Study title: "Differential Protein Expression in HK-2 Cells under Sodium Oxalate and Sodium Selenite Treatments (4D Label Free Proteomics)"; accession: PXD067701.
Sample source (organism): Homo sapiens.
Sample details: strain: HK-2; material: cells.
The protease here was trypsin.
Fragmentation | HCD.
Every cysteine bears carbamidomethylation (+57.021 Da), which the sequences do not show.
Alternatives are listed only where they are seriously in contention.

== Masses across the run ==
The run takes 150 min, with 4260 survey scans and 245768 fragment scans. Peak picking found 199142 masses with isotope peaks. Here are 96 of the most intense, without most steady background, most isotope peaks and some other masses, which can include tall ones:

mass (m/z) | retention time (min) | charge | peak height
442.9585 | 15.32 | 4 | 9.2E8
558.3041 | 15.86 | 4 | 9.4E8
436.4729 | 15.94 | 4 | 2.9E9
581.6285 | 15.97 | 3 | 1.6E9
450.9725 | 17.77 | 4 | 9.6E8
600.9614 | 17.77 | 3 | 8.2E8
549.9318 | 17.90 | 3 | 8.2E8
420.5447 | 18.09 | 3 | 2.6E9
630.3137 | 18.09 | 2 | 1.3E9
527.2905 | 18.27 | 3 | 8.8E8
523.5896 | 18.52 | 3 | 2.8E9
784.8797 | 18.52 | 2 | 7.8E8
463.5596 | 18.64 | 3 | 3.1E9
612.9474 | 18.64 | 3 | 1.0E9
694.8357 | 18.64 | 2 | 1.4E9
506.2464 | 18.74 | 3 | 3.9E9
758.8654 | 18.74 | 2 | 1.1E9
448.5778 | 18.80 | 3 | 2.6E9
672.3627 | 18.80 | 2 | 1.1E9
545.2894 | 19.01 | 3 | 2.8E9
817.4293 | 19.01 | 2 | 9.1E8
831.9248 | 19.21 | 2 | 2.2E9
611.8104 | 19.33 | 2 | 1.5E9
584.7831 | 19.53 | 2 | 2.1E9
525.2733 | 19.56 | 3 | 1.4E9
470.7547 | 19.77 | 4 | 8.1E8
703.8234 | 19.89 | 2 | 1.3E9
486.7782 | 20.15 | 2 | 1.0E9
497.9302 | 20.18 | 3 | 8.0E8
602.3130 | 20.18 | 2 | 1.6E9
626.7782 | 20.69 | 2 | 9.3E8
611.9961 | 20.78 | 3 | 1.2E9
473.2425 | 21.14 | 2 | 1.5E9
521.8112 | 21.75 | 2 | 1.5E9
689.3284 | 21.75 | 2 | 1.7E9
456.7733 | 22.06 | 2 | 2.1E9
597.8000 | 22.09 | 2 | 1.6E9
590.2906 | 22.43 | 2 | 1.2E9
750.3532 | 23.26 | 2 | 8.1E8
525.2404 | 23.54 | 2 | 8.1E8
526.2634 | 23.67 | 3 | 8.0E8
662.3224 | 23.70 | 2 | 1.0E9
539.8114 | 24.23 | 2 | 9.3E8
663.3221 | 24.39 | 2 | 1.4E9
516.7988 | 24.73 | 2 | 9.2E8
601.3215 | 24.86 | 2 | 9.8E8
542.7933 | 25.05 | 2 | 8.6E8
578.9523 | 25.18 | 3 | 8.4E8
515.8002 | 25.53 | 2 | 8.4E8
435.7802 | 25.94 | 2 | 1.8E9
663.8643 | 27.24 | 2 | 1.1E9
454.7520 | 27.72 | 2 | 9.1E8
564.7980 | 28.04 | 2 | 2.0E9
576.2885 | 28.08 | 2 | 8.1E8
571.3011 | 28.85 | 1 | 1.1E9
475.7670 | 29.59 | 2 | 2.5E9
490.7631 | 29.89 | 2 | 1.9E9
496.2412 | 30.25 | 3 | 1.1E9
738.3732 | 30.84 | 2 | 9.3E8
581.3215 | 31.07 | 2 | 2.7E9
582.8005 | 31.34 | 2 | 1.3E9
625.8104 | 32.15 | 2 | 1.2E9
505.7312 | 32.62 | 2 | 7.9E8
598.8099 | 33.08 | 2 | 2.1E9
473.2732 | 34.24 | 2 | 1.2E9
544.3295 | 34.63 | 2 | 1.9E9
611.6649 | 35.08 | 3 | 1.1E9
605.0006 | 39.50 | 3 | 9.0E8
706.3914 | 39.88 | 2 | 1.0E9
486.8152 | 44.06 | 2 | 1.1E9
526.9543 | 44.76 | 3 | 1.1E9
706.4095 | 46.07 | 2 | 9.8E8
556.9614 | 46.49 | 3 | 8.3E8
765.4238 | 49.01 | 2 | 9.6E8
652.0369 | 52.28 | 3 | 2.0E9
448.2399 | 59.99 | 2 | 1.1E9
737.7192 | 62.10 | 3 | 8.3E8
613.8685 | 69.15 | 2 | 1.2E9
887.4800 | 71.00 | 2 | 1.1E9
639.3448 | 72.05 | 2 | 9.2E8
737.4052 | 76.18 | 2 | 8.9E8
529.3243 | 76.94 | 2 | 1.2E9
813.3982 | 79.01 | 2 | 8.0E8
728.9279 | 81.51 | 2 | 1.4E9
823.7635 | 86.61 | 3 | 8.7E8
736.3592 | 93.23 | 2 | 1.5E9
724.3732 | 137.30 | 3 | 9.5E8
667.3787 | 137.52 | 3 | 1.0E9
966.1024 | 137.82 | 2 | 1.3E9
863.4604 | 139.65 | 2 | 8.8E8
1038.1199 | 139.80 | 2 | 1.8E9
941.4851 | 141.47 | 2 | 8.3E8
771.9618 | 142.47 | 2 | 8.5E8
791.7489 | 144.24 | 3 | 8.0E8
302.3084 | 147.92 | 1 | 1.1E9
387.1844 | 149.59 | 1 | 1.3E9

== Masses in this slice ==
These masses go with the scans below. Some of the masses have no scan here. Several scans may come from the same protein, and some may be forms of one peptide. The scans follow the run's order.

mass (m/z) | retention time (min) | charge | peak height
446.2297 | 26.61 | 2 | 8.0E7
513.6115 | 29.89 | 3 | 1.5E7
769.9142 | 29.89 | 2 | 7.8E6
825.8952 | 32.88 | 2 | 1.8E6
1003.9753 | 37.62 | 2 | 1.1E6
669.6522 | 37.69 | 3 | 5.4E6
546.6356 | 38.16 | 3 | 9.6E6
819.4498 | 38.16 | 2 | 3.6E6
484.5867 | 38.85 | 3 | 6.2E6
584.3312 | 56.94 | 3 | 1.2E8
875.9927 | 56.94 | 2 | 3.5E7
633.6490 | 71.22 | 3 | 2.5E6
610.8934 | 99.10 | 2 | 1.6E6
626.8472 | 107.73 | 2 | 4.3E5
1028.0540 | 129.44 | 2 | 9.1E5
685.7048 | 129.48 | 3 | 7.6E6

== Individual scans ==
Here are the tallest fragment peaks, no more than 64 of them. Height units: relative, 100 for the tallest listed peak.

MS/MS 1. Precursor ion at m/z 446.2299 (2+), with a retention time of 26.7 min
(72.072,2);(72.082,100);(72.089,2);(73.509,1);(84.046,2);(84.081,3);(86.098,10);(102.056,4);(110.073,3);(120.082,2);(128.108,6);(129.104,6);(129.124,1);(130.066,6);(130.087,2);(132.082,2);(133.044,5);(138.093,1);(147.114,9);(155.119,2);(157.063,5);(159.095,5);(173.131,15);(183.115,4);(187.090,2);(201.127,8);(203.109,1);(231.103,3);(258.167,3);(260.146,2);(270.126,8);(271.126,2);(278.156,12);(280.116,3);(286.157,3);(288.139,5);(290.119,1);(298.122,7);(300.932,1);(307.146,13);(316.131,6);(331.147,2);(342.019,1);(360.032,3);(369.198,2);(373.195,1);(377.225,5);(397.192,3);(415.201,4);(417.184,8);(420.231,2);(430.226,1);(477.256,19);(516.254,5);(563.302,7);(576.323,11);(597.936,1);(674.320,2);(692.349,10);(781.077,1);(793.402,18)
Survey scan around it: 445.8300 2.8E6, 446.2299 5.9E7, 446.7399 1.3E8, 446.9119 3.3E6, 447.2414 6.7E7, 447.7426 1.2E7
ID: EWVGLCK
P(correct): 0.98
Alternative assignments: nothing close
Explained peaks: y_1 at 147.114; y_2 at 307.146; y_3 at 420.231; y_4 at 477.256; y_5 at 576.323; b_2 at 316.131; b_3 at 415.201; y_1-H2O at 129.104; y_1-NH3 at 130.087; y_2-NH3 at 290.119; y_6-NH3²⁺ at 373.195; b_2-H2O at 298.122; b_3-H2O at 397.192; a_1 at 102.056; a_2 at 288.139; int WV at 286.157; int GLC at 331.147; Imm-V at 72.082; Imm-E-H2O at 84.046; Imm-K-NH3 at 84.081; Imm-L/I at 86.098; Imm-C(cam) at 133.044; Imm-W at 159.095

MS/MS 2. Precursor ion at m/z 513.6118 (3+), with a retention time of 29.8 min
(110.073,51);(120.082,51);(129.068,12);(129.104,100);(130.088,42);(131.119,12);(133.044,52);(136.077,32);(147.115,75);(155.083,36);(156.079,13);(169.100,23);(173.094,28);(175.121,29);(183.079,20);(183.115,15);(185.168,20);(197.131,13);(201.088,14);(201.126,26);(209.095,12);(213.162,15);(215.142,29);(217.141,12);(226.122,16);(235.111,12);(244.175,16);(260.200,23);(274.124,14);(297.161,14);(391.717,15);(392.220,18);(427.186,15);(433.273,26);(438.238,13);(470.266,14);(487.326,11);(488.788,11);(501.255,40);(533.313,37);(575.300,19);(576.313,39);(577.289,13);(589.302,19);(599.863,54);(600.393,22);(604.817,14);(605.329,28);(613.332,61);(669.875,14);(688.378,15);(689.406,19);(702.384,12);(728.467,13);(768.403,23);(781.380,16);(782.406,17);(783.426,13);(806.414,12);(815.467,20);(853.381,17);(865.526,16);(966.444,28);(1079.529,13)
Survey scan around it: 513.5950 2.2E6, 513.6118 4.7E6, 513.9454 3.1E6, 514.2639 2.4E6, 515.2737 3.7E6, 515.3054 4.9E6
ID: EALCAEHQINLIK
P(correct): 0.99
Alternative assignments: nothing close
Explained peaks: y_1 at 147.115; y_2 at 260.200; y_4 at 487.326; y_6 at 728.467; y_7 at 865.526; y_7²⁺ at 433.273; y_9²⁺ at 533.313; y_10²⁺ at 613.332; y_11²⁺ at 669.875; b_2 at 201.088; y_1-H2O at 129.104; y_1-NH3 at 130.088; y_8-H2O²⁺ at 488.788; y_10-NH3²⁺ at 604.817; b_2-H2O at 183.079; a_2 at 173.094; Imm-H at 110.073; Imm-C(cam) at 133.044

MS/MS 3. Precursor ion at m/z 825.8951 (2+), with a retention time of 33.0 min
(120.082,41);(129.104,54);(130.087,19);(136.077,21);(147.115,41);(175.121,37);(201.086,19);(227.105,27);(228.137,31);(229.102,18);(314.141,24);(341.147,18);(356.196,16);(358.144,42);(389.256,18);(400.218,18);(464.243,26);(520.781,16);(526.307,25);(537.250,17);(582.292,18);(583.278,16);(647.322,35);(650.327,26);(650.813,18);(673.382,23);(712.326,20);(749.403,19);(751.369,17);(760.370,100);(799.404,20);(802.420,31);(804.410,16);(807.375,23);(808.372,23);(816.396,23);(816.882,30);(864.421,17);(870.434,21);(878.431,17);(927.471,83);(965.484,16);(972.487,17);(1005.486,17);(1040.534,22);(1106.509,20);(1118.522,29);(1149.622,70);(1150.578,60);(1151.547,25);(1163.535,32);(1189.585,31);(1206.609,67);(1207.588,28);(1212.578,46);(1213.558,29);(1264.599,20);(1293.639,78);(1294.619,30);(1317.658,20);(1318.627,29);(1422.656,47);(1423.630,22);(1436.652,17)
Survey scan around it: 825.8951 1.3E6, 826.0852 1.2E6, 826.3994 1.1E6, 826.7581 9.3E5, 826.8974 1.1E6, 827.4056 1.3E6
ID: MPESGPSYEFHLTR
P(correct): 0.99
Alternative assignments: nothing close
Explained peaks: y_1 at 175.121; y_3 at 389.256; y_4 at 526.307; y_5 at 673.382; y_6 at 802.420; y_7 at 965.484; y_10 at 1206.609; y_11 at 1293.639; y_11²⁺ at 647.322; y_12 at 1422.656; y_13²⁺ at 760.370; b_2 at 229.102; b_3 at 358.144; y_10-NH3 at 1189.585; y_13-H2O²⁺ at 751.369; p-H2O²⁺ at 816.882; Imm-F at 120.082; Imm-Y at 136.077

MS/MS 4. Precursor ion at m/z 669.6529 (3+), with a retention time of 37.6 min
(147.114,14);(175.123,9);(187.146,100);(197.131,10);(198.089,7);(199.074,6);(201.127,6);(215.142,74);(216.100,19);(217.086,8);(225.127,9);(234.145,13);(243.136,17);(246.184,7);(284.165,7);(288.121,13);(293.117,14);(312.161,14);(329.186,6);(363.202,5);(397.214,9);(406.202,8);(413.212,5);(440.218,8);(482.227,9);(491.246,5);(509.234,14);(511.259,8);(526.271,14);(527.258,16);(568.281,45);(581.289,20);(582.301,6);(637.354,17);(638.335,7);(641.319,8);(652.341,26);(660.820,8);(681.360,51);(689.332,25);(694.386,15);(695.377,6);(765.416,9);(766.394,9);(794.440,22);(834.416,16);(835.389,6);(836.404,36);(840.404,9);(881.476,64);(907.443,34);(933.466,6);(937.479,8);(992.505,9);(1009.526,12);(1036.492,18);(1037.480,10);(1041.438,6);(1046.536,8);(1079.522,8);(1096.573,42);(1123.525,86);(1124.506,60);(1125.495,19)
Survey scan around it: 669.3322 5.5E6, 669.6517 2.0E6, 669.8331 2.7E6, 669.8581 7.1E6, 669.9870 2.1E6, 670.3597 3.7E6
ID: AHLCVLASNCDEPMYVK
P(correct): 0.85
Alternative assignments: nothing close
Explained peaks: y_1 at 147.114; y_2 at 246.184; y_5 at 637.354; y_6 at 766.394; y_8 at 1041.438; b_4 at 482.227; b_5 at 581.289; b_6 at 694.386; b_7 at 765.416; b_8-H2O at 834.416

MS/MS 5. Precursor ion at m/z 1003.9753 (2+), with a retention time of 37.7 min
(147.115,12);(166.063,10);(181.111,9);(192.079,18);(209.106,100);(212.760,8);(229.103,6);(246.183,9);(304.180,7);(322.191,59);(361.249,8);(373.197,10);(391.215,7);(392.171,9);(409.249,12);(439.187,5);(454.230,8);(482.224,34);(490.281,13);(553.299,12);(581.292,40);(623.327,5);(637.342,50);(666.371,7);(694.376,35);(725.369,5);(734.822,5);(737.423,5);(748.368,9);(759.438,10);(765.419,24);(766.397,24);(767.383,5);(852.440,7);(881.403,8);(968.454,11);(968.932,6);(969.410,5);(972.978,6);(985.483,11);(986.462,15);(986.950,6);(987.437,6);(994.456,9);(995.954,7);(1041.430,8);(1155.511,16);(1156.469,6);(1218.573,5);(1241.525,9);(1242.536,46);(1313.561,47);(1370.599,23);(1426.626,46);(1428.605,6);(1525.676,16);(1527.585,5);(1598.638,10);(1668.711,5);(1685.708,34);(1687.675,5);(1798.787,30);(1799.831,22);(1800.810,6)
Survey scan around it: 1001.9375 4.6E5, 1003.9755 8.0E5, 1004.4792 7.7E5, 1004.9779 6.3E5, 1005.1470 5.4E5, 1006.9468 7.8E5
Same neutral mass as scan 4, in a different charge state and at about the same time. The peaks in common include that scan's b_5, b_6, b_7, y_1, y_2, y_5, y_6 and y_8.
ID: AHLCVLASNCDEPMYVK
P(correct): 0.99
Alternative assignments: nothing close
Explained peaks: y_1 at 147.115; y_2 at 246.183; y_3 at 409.249; y_5 at 637.342; y_6 at 766.397; y_7 at 881.403; y_8 at 1041.430; y_9 at 1155.511; y_10 at 1242.536; y_11 at 1313.561; y_12 at 1426.626; y_14 at 1685.708; y_16²⁺ at 968.454; b_2 at 209.106; b_3 at 322.191; b_4 at 482.224; b_5 at 581.292; b_6 at 694.376; b_7 at 765.419; b_8 at 852.440; b_11 at 1241.525; b_12 at 1370.599; y_6-H2O at 748.368; y_14-NH3 at 1668.711; b_3-H2O at 304.180; a_2 at 181.111; a_4 at 454.230; a_5 at 553.299; a_7 at 737.423; int PM at 229.103; int LCV at 373.197

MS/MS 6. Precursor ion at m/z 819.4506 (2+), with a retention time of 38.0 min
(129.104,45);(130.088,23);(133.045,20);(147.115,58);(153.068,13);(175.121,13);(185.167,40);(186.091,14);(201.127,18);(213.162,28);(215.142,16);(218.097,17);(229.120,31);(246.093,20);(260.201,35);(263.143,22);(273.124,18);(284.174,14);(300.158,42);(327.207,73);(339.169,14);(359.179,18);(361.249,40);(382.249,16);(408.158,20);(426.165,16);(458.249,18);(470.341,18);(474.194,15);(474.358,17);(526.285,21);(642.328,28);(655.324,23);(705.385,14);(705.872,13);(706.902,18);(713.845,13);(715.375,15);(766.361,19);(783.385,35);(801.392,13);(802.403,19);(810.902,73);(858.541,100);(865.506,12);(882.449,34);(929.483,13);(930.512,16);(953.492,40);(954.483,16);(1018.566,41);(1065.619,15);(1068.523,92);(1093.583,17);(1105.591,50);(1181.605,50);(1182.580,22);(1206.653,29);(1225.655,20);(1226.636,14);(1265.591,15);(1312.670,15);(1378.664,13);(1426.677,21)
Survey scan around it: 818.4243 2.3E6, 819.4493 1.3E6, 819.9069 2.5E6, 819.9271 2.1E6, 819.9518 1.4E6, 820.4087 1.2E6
Against scan 2, the neutral mass is about 99.07 Da heavier. The peaks in common include that scan's y_1 and y_2. Shifted by that mass: scan 2's b_2 to 300.158 (b_3 here).
ID: VEALCAEHQINLIK
P(correct): 0.99
Alternative assignments: nothing close
Explained peaks: y_1 at 147.115; y_2 at 260.201; y_9 at 1065.619; y_10 at 1225.655; y_12²⁺ at 705.385; b_2 at 229.120; b_3 at 300.158; b_11 at 1265.591; b_12 at 1378.664; y_1-H2O at 129.104; y_1-NH3 at 130.088; a_2 at 201.127; Imm-C(cam) at 133.045

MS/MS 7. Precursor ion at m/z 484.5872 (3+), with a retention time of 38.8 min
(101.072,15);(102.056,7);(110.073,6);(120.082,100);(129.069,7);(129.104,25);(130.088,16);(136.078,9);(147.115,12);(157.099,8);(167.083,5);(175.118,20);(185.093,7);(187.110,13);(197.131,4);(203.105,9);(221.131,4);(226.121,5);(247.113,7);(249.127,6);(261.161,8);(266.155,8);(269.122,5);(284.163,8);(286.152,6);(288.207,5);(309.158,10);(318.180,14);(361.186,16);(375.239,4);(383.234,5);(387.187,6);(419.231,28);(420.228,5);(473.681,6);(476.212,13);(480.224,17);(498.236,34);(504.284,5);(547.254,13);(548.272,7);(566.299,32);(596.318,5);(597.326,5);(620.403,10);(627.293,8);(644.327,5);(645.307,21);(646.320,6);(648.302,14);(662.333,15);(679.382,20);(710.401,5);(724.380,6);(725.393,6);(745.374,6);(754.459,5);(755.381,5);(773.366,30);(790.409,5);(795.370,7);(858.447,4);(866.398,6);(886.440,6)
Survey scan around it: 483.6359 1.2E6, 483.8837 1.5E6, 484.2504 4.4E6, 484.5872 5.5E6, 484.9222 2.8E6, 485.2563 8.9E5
ID: ERPDFQLFTGNK
P(correct): 0.99
Alternative assignments: nothing close
Explained peaks: y_1 at 147.115; y_2 at 261.161; y_3 at 318.180; y_4 at 419.231; y_5 at 566.299; y_6 at 679.382; b_2 at 286.152; b_4 at 498.236; b_5 at 645.307; b_6 at 773.366; b_6²⁺ at 387.187; b_7 at 886.440; y_1-H2O at 129.104; y_1-NH3 at 130.088; y_7-NH3 at 790.409; b_2-NH3 at 269.122; b_4-H2O at 480.224; b_5-H2O at 627.293; b_11-H2O²⁺ at 644.327; a_1 at 102.056; a_6 at 745.374; int FT-CO at 221.131; int FT at 249.127; Imm-Q at 101.072; Imm-F at 120.082

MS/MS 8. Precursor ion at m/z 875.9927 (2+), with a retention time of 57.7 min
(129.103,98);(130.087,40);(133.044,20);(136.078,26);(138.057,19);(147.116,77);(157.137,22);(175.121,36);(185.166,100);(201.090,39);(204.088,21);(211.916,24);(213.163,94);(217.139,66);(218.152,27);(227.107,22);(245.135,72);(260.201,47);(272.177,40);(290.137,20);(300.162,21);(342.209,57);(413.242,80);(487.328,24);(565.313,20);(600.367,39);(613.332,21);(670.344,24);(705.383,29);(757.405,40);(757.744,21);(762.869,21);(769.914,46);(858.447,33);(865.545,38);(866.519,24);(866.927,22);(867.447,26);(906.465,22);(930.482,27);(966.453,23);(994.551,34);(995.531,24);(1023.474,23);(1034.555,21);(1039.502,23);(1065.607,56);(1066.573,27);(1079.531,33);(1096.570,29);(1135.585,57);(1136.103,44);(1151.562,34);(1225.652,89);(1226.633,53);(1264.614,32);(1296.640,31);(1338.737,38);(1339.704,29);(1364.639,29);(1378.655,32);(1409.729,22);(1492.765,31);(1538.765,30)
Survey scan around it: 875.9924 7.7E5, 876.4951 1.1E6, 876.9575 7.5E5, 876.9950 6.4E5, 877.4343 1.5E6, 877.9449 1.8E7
Relative to scan 6, the neutral mass is about 113.08 Da heavier. Shared peaks include scan 6's y_1, y_2, y_9, y_10 and y_12²⁺. Moved by the same mass: scan 6's b_2 to 342.209 (b_3 here), b_3 to 413.242 (b_4 here), b_11 to 1378.655 (b_12 here).
ID: LVEALCAEHQINLIK
P(correct): 0.99
Alternative assignments: nothing close
Explained peaks: y_1 at 147.116; y_2 at 260.201; y_4 at 487.328; y_7 at 865.545; y_8 at 994.551; y_9 at 1065.607; y_10 at 1225.652; y_10²⁺ at 613.332; y_11 at 1338.737; y_12 at 1409.729; y_12²⁺ at 705.383; y_13²⁺ at 769.914; b_2 at 213.163; b_3 at 342.209; b_4 at 413.242; b_7 at 757.405; b_9 at 1023.474; b_10 at 1151.562; b_11 at 1264.614; b_12 at 1378.655; y_1-H2O at 129.103; y_1-NH3 at 130.087; a_2 at 185.166; Imm-C(cam) at 133.044

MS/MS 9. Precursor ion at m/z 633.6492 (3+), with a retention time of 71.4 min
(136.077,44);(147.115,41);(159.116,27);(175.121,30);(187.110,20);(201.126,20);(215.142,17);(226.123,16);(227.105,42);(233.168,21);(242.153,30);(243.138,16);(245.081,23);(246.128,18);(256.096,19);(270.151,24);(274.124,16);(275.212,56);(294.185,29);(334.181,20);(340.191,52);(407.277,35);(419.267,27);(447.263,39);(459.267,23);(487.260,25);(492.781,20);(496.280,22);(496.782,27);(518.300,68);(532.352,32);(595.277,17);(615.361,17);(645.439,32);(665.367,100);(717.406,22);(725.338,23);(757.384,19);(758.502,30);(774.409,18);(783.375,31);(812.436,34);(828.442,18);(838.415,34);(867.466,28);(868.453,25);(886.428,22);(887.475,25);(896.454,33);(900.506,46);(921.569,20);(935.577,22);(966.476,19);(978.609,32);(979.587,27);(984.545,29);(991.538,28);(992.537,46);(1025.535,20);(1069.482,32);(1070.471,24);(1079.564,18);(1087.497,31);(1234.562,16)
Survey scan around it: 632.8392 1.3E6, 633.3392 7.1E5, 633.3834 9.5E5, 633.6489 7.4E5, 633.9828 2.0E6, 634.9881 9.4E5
ID: FPLHFDENSFFAGDKK
P(correct): 0.90
Alternative assignments: nothing close
Explained peaks: y_1 at 147.115; y_2 at 275.212; y_4 at 447.263; y_5 at 518.300; y_6 at 665.367; y_7 at 812.436; b_6 at 757.384; b_7 at 886.428; b_9 at 1087.497; b_10 at 1234.562; y_3-NH3²⁺ at 187.110; b_9-H2O at 1069.482; b_9-NH3 at 1070.471

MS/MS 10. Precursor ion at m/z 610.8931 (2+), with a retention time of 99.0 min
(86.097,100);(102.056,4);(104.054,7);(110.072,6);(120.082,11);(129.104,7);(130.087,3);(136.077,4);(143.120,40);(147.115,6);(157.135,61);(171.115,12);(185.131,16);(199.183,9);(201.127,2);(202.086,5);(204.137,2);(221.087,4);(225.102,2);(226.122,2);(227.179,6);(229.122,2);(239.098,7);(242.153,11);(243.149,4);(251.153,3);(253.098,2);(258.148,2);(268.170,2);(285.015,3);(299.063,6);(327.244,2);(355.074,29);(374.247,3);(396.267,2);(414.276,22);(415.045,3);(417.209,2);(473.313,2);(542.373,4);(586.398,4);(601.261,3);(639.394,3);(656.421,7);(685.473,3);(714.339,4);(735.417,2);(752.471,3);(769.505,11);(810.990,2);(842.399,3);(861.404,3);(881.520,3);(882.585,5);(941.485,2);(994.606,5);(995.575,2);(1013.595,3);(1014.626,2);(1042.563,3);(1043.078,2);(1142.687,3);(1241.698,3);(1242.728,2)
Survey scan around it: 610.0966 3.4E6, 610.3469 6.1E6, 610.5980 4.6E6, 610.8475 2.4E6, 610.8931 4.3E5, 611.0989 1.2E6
ID: LLLEILHEIK
P(correct): 0.70
Alternative assignments: nothing close
Explained peaks: y_1 at 147.115; y_5 at 639.394; y_6 at 752.471; y_7 at 881.520; y_8 at 994.606; b_2 at 227.179; y_1-H2O at 129.104; y_1-NH3 at 130.087; a_2 at 199.183; Imm-L/I at 86.097; Imm-E at 102.056; Imm-H at 110.072

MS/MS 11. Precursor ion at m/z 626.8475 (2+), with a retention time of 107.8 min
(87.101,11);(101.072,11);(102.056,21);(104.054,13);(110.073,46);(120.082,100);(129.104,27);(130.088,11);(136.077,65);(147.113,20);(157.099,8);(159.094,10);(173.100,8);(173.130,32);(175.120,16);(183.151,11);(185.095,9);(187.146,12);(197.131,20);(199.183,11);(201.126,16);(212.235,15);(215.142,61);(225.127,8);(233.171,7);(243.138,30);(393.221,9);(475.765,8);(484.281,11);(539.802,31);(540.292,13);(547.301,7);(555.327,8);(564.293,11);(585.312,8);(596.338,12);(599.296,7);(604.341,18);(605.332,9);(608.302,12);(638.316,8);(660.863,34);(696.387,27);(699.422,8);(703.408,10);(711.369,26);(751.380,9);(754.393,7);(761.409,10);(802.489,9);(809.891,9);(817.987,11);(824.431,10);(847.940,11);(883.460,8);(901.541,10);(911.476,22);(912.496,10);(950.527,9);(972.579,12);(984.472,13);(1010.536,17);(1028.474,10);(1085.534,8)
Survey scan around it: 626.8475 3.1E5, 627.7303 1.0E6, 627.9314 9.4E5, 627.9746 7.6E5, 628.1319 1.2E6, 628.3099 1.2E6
ID: EIVSLFNAFGR
P(correct): 0.99
Alternative assignments: nothing close
Explained peaks: y_1 at 175.120; y_5 at 564.293; y_6 at 711.369; y_7 at 824.431; y_8 at 911.476; y_9 at 1010.536; b_2 at 243.138; b_2-H2O at 225.127; a_1 at 102.056; a_2 at 215.142; Imm-F at 120.082

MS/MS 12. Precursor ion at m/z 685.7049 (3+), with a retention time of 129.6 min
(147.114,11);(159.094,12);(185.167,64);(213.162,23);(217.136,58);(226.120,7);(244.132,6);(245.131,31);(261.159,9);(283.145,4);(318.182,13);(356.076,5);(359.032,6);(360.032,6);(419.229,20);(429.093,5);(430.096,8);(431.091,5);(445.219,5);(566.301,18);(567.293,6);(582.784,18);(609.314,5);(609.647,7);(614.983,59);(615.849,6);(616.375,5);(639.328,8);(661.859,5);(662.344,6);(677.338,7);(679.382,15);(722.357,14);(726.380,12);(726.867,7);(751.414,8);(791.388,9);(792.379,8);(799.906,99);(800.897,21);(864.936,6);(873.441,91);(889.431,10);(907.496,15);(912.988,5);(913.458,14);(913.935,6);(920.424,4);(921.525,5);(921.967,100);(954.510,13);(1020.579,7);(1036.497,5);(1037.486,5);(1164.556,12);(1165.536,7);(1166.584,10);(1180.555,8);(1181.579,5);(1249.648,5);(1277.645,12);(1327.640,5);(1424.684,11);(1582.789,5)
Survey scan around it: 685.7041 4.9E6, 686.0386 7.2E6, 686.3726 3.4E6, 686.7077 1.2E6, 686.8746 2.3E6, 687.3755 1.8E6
Against scan 7, the neutral mass is about 603.35 Da heavier. Shared peaks include scan 7's y_1, y_2, y_3, y_4, y_5 and y_6.
ID: VLPFFERPDFQLFTGNK
P(correct): 0.99
Alternative assignments: nothing close
Explained peaks: y_1 at 147.114; y_2 at 261.159; y_3 at 318.182; y_4 at 419.229; y_5 at 566.301; y_6 at 679.382; y_8 at 954.510; y_10 at 1166.584; y_11²⁺ at 661.859; y_12²⁺ at 726.380; y_13²⁺ at 799.906; y_14²⁺ at 873.441; y_15²⁺ at 921.967; y_15³⁺ at 614.983; b_2 at 213.162; y_2-NH3 at 244.132; y_6-NH3 at 662.344; y_13-NH3²⁺ at 791.388; y_14-NH3²⁺ at 864.936; y_15-NH3²⁺ at 913.458; a_2 at 185.167; int PF-CO at 217.136; int PF at 245.131

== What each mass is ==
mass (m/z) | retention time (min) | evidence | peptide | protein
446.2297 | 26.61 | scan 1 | EWVGLCK | RPS12
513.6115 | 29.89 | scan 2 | EALCAEHQINLIK | RPS12
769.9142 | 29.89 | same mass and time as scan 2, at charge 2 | EALCAEHQINLIK | RPS12
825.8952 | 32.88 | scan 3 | MPESGPSYEFHLTR | ERO1A
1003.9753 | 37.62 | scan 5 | AHLCVLASNCDEPMYVK | RPS12
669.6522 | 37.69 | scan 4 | AHLCVLASNCDEPMYVK | RPS12
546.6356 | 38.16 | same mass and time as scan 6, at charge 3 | VEALCAEHQINLIK | RPS12
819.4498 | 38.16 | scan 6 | VEALCAEHQINLIK | RPS12
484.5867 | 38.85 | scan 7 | ERPDFQLFTGNK | ERO1A
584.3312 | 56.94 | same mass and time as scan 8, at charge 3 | LVEALCAEHQINLIK | RPS12
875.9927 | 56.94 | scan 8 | LVEALCAEHQINLIK | RPS12
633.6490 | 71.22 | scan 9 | FPLHFDENSFFAGDKK | ERO1A
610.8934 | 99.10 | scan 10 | LLLEILHEIK (uncertain) | ERO1A, if the peptide is right
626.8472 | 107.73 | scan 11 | EIVSLFNAFGR | ERO1A
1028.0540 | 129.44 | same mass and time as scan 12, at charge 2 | VLPFFERPDFQLFTGNK | ERO1A
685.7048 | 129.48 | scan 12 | VLPFFERPDFQLFTGNK | ERO1A

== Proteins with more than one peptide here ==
- Scans 1, 2, 4, 5, 6 and 8: 5 peptides of Small ribosomal subunit protein eS12 (RPS12, P25398). These scans cover residues 47-78 and 87-93 of its 132 residues.
- Scans 3, 7, 9, 11 and 12: 5 peptides of ERO1-like protein alpha (ERO1A, Q96HE7). These scans cover residues 318-334, 354-369, 424-437 and 439-449 of its 468 residues. Scan 10 may belong here too.